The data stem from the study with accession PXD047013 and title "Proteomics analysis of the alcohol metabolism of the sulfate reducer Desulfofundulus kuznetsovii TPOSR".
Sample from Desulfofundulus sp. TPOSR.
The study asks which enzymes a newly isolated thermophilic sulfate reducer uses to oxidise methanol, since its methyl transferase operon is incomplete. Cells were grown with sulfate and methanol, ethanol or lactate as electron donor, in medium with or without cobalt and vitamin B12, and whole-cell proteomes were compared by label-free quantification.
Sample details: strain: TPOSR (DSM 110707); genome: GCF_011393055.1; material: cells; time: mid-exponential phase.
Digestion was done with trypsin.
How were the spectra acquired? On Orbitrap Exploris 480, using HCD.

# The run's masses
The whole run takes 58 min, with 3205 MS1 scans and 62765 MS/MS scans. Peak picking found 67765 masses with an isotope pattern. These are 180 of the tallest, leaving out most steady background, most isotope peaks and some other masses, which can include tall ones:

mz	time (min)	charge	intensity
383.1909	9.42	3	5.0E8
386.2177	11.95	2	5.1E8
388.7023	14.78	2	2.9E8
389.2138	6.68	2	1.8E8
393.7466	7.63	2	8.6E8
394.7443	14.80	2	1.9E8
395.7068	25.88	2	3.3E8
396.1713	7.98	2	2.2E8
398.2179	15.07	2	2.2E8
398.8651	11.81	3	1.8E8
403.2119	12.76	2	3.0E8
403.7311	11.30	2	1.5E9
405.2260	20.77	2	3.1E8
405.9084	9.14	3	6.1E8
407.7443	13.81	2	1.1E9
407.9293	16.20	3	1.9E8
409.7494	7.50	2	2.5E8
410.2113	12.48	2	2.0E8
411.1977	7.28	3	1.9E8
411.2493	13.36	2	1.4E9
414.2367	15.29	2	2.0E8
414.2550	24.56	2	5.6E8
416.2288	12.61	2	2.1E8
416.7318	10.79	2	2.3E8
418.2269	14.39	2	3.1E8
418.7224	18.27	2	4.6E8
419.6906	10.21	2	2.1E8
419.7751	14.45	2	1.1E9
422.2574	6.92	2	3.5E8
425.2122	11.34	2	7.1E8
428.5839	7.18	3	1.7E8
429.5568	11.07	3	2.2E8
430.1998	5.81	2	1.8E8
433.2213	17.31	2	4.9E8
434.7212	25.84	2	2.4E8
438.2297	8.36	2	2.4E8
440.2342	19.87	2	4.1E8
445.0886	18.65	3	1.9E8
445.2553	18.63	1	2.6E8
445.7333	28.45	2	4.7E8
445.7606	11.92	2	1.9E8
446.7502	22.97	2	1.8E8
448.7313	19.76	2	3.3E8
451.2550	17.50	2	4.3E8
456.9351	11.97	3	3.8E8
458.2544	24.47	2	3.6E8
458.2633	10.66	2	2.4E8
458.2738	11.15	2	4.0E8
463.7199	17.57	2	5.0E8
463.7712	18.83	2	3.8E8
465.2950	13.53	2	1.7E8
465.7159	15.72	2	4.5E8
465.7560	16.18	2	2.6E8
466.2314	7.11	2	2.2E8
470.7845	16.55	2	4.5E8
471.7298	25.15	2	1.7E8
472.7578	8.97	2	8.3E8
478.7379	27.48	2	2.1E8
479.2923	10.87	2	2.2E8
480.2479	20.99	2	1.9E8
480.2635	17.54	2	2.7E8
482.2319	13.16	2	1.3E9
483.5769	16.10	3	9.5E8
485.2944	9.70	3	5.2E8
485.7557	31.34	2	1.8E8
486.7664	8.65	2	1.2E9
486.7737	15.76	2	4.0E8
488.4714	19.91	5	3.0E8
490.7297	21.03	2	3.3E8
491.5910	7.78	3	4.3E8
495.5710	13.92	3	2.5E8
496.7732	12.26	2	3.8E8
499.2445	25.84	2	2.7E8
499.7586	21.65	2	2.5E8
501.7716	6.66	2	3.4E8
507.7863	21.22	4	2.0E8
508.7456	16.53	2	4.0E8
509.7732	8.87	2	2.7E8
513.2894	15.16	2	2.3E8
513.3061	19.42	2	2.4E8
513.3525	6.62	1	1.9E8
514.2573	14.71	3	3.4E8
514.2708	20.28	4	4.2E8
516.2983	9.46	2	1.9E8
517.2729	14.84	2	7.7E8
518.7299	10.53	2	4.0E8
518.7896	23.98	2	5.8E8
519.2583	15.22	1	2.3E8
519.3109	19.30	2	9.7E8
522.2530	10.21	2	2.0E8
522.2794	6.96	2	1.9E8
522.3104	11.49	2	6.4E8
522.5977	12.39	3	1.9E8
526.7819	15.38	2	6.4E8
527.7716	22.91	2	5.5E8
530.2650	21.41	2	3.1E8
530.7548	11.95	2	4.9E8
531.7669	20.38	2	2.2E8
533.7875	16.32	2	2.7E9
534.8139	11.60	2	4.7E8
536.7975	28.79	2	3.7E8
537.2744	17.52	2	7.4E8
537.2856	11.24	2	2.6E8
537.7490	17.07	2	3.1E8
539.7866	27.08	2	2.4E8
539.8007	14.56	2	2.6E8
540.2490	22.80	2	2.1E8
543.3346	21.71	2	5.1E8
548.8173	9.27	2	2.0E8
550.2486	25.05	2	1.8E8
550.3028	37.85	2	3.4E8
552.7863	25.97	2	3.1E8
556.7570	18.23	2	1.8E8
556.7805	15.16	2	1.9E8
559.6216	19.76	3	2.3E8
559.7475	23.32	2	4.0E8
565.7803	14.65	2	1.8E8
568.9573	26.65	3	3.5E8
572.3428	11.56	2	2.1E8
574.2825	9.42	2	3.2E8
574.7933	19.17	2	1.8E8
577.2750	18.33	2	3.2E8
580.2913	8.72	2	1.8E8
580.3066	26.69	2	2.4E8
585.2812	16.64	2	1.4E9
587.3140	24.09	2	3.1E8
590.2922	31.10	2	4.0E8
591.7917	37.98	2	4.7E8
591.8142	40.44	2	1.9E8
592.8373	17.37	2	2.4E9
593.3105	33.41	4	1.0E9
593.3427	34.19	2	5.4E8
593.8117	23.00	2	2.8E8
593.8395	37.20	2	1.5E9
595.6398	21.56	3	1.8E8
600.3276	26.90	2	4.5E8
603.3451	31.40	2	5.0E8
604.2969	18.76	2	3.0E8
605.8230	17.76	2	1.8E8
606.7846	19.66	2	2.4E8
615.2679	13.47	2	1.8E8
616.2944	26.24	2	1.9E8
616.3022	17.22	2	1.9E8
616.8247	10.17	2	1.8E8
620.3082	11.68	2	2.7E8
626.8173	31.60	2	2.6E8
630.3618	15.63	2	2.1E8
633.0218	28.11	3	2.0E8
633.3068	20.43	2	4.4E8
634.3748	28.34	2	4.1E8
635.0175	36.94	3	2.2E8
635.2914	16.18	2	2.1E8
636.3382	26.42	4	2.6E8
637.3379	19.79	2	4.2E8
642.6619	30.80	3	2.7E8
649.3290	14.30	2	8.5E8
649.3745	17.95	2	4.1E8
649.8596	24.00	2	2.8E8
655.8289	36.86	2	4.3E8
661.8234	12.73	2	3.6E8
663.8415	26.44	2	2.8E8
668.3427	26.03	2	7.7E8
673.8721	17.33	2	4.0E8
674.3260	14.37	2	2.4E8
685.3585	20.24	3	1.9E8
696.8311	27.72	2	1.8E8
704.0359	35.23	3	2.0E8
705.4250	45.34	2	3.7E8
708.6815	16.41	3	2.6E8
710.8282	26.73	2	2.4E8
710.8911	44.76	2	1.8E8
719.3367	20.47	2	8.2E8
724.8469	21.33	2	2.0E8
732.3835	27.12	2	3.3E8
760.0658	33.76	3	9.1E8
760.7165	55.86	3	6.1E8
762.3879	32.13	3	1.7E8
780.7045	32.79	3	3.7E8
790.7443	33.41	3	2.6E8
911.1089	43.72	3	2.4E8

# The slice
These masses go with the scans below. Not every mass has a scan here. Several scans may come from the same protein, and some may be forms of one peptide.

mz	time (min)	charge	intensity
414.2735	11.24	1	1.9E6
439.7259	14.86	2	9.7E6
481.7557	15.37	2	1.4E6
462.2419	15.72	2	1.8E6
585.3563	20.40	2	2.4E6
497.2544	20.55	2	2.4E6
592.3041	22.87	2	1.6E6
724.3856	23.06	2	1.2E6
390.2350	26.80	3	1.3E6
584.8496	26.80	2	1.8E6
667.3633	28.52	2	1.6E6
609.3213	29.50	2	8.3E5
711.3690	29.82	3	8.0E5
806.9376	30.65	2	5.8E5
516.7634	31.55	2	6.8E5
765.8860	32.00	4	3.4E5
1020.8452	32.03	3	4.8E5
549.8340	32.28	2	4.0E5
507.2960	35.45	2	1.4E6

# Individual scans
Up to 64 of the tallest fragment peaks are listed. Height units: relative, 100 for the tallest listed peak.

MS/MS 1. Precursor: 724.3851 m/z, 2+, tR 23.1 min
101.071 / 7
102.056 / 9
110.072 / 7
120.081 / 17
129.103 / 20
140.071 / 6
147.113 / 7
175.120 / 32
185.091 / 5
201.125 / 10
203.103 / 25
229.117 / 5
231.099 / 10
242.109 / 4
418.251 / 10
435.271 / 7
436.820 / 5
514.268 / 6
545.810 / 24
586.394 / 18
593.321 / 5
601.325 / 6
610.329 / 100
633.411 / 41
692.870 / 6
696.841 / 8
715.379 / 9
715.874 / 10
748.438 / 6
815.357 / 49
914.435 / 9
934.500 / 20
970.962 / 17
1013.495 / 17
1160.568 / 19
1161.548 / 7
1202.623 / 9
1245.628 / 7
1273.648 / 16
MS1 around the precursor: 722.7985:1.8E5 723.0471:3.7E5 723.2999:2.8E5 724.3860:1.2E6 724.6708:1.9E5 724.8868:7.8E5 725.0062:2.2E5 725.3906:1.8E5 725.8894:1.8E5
Peptide: VEERGEDVVFLR
Probability: 0.99
Peak annotations: 175.120 y1, 435.271 y3, 633.411 y5, 748.438 y6, 934.500 y8, 545.810 y9^2, 610.329 y10^2, 229.117 b2, 514.268 b4, 815.357 b7, 914.435 b8, 1013.495 b9, 1160.568 b10, 1273.648 b11, 418.251 y3-NH3, 1202.623 y10-NH3, 601.325 y10-H2O^2, 201.125 a2, 715.379 precursor-H2O^2, 715.874 precursor-NH3^2, 102.056 E immonium, 120.081 F immonium

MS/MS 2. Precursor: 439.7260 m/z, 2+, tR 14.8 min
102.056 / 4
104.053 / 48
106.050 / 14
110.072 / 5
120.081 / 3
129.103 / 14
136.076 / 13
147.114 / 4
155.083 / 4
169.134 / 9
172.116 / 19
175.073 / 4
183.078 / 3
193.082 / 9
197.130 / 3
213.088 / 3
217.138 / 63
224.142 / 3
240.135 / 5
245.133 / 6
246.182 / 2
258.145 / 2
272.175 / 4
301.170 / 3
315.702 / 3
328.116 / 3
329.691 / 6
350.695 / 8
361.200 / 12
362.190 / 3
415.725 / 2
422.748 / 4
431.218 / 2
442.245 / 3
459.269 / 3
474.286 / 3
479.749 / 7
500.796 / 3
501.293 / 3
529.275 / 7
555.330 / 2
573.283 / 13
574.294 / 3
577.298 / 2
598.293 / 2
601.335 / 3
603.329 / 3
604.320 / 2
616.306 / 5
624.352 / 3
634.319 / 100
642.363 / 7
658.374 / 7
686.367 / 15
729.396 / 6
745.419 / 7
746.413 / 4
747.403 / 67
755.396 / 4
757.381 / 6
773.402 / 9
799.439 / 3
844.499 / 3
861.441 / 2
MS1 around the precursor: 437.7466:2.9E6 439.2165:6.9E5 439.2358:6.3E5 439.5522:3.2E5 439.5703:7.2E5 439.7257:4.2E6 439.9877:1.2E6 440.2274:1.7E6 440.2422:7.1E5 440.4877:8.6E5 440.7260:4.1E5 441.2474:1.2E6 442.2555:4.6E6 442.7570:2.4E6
Peptide: MLGRDLSS
Probability: 0.99
Peak annotations: 106.050 y1, 193.082 y2, 577.298 y5, 634.319 y6, 747.403 y7, 245.133 b2, 573.283 b5, 686.367 b6, 773.402 b7, 175.073 y2-H2O, 616.306 y6-H2O, 729.396 y7-H2O, 755.396 b7-H2O, 217.138 a2, 658.374 a6, 442.245 internal LGRD, 104.053 M immonium

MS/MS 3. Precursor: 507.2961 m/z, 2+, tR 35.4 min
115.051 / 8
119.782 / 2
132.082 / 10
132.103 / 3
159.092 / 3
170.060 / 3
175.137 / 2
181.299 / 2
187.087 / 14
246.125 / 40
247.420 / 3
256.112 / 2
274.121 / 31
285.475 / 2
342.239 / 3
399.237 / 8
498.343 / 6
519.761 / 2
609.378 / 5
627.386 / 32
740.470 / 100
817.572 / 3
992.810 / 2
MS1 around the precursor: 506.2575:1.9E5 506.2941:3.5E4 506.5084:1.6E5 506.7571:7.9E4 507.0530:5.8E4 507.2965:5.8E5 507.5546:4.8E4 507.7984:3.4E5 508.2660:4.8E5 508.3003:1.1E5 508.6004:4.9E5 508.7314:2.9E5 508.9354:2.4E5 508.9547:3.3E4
Peptide: SWLERPLL
Probability: 0.99
Peak annotations: 132.103 y1, 342.239 y3, 498.343 y4, 627.386 y5, 740.470 y6, 274.121 b2, 609.378 y5-H2O, 256.112 b2-H2O, 246.125 a2, 399.237 internal LER, 159.092 W immonium

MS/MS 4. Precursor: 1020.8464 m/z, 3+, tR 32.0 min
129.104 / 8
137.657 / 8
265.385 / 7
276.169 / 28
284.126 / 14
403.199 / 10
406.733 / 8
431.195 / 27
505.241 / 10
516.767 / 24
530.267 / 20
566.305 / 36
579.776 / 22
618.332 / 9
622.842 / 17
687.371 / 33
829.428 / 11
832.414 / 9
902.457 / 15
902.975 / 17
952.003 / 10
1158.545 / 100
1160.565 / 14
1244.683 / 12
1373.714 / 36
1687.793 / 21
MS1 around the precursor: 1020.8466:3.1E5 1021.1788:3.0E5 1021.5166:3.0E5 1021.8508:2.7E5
Peptide: EGRHPVVEQVLEPGEFVPNDVDLGGDTR
Probability: 0.90
Peak annotations: 276.169 y2, 505.241 y5, 618.332 y6, 832.414 y8, 1158.545 y11, 579.776 y11^2, 1687.793 y16, 516.767 b9^2, 566.305 b10^2, 1244.683 b11, 622.842 b11^2, 1373.714 b12, 687.371 b12^2, 902.457 b16^2, 952.003 b17^2, 431.195 y4-NH3, 284.126 internal EPG, 530.267 internal PGEFV

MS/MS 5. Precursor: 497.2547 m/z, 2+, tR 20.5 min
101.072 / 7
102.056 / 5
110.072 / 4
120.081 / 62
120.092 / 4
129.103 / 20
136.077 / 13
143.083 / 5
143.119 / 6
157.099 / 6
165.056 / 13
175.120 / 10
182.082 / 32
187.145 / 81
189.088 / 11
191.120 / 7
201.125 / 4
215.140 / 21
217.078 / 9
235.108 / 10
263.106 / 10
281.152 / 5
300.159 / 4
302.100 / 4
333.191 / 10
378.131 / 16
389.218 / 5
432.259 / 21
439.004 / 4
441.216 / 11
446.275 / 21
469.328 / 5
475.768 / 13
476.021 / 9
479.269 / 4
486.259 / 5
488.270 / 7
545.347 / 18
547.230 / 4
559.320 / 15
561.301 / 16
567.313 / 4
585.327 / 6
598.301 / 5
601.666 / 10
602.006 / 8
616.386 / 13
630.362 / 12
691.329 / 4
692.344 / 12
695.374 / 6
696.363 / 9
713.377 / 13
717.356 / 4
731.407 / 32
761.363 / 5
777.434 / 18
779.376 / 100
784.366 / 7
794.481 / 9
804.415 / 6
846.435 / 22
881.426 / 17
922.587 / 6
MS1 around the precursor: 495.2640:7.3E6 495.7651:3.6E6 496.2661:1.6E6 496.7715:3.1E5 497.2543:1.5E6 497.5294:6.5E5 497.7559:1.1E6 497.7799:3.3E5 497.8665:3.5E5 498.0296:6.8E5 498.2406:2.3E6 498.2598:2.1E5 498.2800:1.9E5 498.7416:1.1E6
Peptide: FDDALVASR
Probability: 0.99
Peak annotations: 175.120 y1, 333.191 y3, 432.259 y4, 545.347 y5, 616.386 y6, 731.407 y7, 846.435 y8, 263.106 b2, 378.131 b3, 235.108 a2, 300.159 internal DAL, 302.100 internal DDA, 120.081 F immonium

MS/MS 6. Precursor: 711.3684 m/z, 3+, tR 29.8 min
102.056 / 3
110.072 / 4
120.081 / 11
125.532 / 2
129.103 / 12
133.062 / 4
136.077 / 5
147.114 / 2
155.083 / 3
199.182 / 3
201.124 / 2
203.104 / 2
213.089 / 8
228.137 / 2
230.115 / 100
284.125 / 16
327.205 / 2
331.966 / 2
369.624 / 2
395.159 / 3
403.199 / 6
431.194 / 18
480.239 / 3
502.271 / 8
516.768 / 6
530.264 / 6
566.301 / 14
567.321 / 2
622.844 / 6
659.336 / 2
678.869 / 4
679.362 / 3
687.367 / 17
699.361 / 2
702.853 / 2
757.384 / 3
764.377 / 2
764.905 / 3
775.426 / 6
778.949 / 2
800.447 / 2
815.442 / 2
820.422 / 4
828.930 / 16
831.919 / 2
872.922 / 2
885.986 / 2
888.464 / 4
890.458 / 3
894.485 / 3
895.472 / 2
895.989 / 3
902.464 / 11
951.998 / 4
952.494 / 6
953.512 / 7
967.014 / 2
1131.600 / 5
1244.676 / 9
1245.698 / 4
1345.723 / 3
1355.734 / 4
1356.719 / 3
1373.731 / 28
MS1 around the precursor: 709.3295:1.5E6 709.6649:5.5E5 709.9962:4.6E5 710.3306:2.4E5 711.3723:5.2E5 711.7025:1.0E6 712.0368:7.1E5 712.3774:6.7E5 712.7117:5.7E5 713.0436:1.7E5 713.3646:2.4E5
Compared with scan 4, this peptide measures about 928.43 Da lighter. Shared peaks include scan 4's b9^2, b10^2, b11, b11^2, b12, b12^2, b16^2 and b17^2. Shifted by that mass: scan 4's y11 to 230.115 (y2 here).
Peptide: EGRHPVVEQVLEPGEFVPN
Probability: 0.99
Peak annotations: 133.062 y1, 230.115 y2, 895.472 y16^2, 480.239 b4, 775.426 b7, 516.768 b9^2, 1131.600 b10, 566.301 b10^2, 1244.676 b11, 622.844 b11^2, 1373.731 b12, 687.367 b12^2, 828.930 b15^2, 902.464 b16^2, 951.998 b17^2, 213.089 y2-NH3, 659.336 b6-NH3, 1355.734 b12-H2O, 1356.719 b12-NH3, 820.422 b15-NH3^2, 102.056 a1, 1345.723 a12, 155.083 internal PG, 228.137 internal QV, 284.125 internal EPG, 431.194 internal PGEF, 530.264 internal PGEFV, 110.072 H immonium, 120.081 F immonium, 952.494 b17^2+i

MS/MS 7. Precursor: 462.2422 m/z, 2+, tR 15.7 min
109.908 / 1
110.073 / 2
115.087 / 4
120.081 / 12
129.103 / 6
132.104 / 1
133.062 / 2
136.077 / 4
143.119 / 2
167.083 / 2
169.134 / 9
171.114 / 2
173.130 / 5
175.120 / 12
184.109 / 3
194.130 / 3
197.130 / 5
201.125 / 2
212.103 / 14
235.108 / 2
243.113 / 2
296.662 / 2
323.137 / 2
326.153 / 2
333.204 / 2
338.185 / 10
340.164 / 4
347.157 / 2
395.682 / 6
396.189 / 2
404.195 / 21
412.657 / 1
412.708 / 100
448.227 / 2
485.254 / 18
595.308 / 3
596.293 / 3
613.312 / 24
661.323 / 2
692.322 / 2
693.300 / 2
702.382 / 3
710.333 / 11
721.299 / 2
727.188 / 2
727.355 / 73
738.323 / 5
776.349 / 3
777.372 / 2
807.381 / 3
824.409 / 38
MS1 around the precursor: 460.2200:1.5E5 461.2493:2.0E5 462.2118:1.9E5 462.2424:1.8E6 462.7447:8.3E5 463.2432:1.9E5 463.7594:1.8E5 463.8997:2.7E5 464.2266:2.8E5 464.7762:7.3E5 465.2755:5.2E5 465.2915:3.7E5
Peptide: VPNQFYR
Probability: 0.99
Peak annotations: 175.120 y1, 338.185 y2, 485.254 y3, 613.312 y4, 727.355 y5, 824.409 y6, 412.708 y6^2, 197.130 b2, 710.333 y5-NH3, 807.381 y6-NH3, 404.195 y6-NH3^2, 169.134 a2, 184.109 internal PN-CO, 212.103 internal PN, 243.113 internal NQ, 340.164 internal PNQ, 120.081 F immonium, 136.077 Y immonium

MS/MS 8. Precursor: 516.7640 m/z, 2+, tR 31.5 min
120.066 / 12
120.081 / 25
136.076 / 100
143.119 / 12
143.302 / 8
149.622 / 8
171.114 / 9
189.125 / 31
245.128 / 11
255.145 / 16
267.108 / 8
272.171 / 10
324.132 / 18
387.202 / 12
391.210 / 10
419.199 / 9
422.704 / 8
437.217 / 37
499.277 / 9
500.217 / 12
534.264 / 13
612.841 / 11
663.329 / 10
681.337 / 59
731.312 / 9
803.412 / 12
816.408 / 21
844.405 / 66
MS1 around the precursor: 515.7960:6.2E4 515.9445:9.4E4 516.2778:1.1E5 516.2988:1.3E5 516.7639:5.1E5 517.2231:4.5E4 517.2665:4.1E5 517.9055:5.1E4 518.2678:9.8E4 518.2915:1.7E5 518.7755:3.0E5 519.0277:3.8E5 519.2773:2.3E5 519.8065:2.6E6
Peptide: EHGLPFYVA
Probability: 0.99
Peak annotations: 189.125 y2, 267.108 b2, 324.132 b3, 437.217 b4, 534.264 b5, 681.337 b6, 844.405 b7, 422.704 b7^2, 171.114 y2-H2O, 419.199 b4-H2O, 663.329 b6-H2O, 816.408 a7, 245.128 internal PF, 120.081 F immonium, 136.076 Y immonium

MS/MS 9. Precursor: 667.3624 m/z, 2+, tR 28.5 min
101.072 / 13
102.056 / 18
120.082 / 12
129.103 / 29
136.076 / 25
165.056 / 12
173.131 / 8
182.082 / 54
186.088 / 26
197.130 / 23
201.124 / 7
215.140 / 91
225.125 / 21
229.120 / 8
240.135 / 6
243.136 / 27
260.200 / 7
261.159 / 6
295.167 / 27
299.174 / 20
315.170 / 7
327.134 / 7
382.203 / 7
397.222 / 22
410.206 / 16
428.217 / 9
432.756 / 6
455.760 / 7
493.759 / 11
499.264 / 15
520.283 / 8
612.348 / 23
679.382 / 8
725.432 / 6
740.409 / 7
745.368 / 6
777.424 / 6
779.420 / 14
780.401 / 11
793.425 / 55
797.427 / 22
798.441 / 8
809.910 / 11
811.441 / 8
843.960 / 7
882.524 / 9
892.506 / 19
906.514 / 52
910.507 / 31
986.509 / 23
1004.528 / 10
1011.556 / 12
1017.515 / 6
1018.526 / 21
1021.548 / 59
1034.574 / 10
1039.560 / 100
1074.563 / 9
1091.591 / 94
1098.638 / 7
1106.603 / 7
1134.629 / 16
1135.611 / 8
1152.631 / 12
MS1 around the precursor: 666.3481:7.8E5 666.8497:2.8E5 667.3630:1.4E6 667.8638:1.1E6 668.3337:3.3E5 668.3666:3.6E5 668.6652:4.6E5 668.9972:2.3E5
Peptide: ELGQLNRVEIY
Probability: 0.99
Peak annotations: 182.082 y1, 295.167 y2, 679.382 y5, 793.425 y6, 906.514 y7, 1034.574 y8, 1091.591 y9, 243.136 b2, 428.217 b4, 811.441 b7, 910.507 b8, 455.760 b8^2, 1039.560 b9, 520.283 b9^2, 1074.563 y9-NH3, 225.125 b2-H2O, 410.206 b4-H2O, 397.222 b7-H2O^2, 892.506 b8-H2O, 1021.548 b9-H2O, 1134.629 b10-H2O, 1135.611 b10-NH3, 102.056 a1, 215.140 a2, 882.524 a8, 186.088 internal GQ, 201.124 internal VE-CO, 229.120 internal VE, 299.174 internal LGQ, 499.264 internal NRVE, 101.072 Q immonium, 136.076 Y immonium

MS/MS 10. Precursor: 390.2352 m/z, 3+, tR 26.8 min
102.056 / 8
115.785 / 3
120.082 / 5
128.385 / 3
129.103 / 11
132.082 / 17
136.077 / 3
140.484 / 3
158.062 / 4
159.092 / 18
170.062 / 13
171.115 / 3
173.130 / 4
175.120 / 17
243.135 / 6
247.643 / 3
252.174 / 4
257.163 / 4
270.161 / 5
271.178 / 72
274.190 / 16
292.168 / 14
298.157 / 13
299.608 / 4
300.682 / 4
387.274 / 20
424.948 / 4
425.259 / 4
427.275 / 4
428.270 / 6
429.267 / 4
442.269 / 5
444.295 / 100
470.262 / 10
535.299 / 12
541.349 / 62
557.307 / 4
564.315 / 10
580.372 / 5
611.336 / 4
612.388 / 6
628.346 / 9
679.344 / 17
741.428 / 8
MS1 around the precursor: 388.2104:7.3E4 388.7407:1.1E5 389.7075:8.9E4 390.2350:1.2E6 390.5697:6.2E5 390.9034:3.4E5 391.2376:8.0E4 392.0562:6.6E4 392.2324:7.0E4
Peptide: WKIEAPGLVR
Probability: 0.99
Peak annotations: 175.120 y1, 274.190 y2, 387.274 y3, 444.295 y4, 541.349 y5, 271.178 y5^2, 612.388 y6, 741.428 y7, 428.270 b3, 557.307 b4, 628.346 b5, 257.163 y2-NH3, 427.275 y4-NH3, 298.157 b2-NH3, 171.115 internal GL, 243.135 internal IE, 442.269 internal KIEA, 102.056 E immonium, 159.092 W immonium

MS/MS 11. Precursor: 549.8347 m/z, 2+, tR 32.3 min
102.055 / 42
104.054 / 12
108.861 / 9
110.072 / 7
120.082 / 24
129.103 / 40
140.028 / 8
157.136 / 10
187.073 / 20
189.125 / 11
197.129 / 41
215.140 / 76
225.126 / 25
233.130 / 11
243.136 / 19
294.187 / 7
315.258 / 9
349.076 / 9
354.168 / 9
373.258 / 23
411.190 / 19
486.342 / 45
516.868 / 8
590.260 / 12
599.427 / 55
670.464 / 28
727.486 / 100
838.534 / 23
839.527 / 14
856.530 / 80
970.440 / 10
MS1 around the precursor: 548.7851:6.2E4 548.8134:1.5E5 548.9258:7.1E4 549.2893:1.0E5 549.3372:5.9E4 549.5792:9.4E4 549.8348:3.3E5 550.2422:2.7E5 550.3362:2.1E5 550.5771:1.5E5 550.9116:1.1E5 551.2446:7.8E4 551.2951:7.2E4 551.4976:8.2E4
Peptide: ELEGALIRVV
Probability: 0.99
Peak annotations: 373.258 y3, 486.342 y4, 599.427 y5, 670.464 y6, 727.486 y7, 856.530 y8, 243.136 b2, 225.126 b2-H2O, 354.168 b3-H2O, 411.190 b4-H2O, 102.055 a1, 215.140 a2, 187.073 internal EG

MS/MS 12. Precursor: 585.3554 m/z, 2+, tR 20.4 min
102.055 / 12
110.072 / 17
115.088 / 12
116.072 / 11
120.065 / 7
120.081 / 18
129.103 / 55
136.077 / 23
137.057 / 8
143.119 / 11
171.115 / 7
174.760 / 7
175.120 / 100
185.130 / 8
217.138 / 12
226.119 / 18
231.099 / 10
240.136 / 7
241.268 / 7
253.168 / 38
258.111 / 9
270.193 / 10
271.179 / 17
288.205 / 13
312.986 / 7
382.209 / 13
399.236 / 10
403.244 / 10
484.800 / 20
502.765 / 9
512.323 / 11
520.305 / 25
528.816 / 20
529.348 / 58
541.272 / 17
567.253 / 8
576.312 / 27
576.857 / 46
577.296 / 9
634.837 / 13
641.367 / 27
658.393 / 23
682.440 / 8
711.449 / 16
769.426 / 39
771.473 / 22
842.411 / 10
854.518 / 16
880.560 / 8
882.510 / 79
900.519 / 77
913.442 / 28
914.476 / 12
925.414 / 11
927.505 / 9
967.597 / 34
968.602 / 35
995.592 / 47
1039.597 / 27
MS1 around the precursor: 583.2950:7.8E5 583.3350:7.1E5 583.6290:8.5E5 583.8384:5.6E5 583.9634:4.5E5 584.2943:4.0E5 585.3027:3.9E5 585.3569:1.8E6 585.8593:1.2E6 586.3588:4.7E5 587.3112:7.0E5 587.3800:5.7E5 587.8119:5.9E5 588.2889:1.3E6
Peptide: IRELEGALIR
Probability: 0.99
Peak annotations: 175.120 y1, 288.205 y2, 529.348 y5, 658.393 y6, 771.473 y7, 900.519 y8, 528.816 y9^2, 270.193 b2, 399.236 b3, 512.323 b4, 641.367 b5, 769.426 b7, 882.510 b8, 995.592 b9, 271.179 y2-NH3, 1039.597 y9-NH3, 520.305 y9-NH3^2, 253.168 b2-NH3, 382.209 b3-NH3, 854.518 a8, 967.597 a9, 185.130 internal AL, 258.111 internal EGA, 102.055 E immonium, 968.602 a9+i

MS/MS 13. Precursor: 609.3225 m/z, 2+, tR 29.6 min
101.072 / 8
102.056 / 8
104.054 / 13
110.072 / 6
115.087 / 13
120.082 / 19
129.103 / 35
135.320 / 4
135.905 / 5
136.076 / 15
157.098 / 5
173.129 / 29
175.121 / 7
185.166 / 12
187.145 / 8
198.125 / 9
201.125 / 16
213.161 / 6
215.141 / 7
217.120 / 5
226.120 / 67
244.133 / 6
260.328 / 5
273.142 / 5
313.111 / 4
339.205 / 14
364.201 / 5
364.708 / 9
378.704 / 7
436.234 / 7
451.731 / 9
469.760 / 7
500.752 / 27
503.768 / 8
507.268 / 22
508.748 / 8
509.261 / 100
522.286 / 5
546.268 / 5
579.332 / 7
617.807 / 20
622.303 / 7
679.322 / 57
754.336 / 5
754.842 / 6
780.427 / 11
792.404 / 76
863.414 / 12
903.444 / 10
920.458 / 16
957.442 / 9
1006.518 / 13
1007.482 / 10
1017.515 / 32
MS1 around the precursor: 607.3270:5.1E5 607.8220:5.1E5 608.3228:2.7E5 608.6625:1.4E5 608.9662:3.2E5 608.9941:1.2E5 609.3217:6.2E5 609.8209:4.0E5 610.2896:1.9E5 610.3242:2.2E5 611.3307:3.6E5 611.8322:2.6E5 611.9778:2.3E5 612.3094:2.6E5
Peptide: SLPQIGDAFGGR
Probability: 0.99
Peak annotations: 175.121 y1, 436.234 y4, 507.268 y5, 622.303 y6, 679.322 y7, 792.404 y8, 920.458 y9, 1017.515 y10, 509.261 y10^2, 201.125 b2, 903.444 y9-NH3, 451.731 y9-H2O^2, 500.752 y10-NH3^2, 522.286 b5-NH3, 173.129 a2, 198.125 internal PQ-CO, 226.120 internal PQ, 339.205 internal LPQ, 101.072 Q immonium, 120.082 F immonium

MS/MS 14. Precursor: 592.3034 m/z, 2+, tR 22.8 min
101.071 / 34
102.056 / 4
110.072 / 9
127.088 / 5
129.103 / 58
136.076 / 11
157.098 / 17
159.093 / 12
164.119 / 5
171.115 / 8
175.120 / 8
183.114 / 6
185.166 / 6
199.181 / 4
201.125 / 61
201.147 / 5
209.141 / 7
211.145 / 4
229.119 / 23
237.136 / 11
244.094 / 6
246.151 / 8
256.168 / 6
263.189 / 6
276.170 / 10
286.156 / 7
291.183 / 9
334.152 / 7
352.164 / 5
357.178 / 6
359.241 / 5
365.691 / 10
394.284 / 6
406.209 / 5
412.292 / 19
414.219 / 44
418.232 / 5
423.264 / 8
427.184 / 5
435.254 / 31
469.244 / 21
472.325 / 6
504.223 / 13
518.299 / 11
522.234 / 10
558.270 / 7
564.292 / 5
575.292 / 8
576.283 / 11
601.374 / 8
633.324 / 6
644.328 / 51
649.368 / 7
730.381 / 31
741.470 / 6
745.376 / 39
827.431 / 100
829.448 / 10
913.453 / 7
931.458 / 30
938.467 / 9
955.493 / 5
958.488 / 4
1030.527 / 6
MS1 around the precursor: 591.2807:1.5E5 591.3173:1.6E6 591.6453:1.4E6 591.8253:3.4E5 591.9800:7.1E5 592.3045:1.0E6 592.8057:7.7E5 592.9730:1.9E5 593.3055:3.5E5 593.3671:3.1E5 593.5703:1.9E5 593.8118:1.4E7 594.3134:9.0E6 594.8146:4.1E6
Peptide: DIQPPDLETR
Probability: 0.99
Peak annotations: 175.120 y1, 276.170 y2, 518.299 y4, 633.324 y5, 730.381 y6, 365.691 y6^2, 827.431 y7, 414.219 y7^2, 955.493 y8, 229.119 b2, 357.178 b3, 938.467 y8-NH3, 469.244 y8-H2O^2, 201.125 a2, 101.071 Q immonium, 102.056 E immonium

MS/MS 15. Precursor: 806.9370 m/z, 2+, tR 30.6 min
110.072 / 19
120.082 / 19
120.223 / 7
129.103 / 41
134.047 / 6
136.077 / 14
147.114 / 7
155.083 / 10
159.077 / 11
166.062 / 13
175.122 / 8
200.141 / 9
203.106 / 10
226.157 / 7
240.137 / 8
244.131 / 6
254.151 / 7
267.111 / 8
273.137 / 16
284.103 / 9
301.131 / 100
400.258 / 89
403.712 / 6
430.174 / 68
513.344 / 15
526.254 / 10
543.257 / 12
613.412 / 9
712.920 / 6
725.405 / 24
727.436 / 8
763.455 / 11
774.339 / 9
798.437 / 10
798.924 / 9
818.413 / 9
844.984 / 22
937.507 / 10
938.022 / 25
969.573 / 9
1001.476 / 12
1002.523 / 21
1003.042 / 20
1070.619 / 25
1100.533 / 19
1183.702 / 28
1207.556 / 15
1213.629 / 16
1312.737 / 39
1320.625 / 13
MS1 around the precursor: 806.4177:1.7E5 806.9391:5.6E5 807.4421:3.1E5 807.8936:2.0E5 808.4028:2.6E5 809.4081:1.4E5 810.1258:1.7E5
Peptide: YHELTELDVLPGVK
Probability: 0.99
Peak annotations: 147.114 y1, 400.258 y4, 513.344 y5, 727.436 y7, 969.573 y9, 1070.619 y10, 1183.702 y11, 1312.737 y12, 725.405 y13^2, 301.131 b2, 430.174 b3, 543.257 b4, 1001.476 b8, 1100.533 b9, 1213.629 b10, 129.103 y1-H2O, 273.137 a2, 798.437 precursor-NH3^2, 155.083 internal PG, 254.151 internal PGV, 267.111 internal HE, 110.072 H immonium, 136.077 Y immonium

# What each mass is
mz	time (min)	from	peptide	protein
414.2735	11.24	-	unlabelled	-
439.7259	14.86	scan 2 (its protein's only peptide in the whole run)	MLGRDLSS	Uncharacterized protein (A0A1M6BJK9) (rests on one peptide)
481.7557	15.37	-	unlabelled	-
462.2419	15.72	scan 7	VPNQFYR	dnaA
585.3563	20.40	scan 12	IRELEGALIR	dnaA
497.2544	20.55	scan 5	FDDALVASR	mutS
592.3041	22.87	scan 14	DIQPPDLETR	dnaA
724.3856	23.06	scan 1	VEERGEDVVFLR	mutS
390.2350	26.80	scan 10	WKIEAPGLVR	rpmF
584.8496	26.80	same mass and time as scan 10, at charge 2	WKIEAPGLVR	rpmF
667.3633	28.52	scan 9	ELGQLNRVEIY	mutS
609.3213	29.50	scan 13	SLPQIGDAFGGR	dnaA
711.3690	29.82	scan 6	EGRHPVVEQVLEPGEFVPN	mutS
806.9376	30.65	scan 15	YHELTELDVLPGVK	mutS
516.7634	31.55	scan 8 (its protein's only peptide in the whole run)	EHGLPFYVA	mtnA (rests on one peptide)
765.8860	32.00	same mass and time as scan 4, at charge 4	EGRHPVVEQVLEPGEFVPNDVDLGGDTR	mutS
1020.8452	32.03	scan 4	EGRHPVVEQVLEPGEFVPNDVDLGGDTR	mutS
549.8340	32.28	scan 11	ELEGALIRVV	dnaA
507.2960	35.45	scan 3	SWLERPLL	mutS

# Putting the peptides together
- Scans 1, 3, 4, 5, 6, 9 and 15: 7 peptides of DNA mismatch repair protein MutS (mutS, A0A1M6BMV7, Desulfofundulus thermosubterraneus). These scans cover residues 35-43, 248-258, 307-314, 583-610, 731-744 and 750-761 of its 868 residues.
- Scans 7, 11, 12, 13 and 14: 5 peptides of Chromosomal replication initiator protein DnaA (dnaA, A0A1M6D235, Desulfofundulus thermosubterraneus). These scans cover residues 47-53, 269-278, 309-320 and 398-409 of its 446 residues.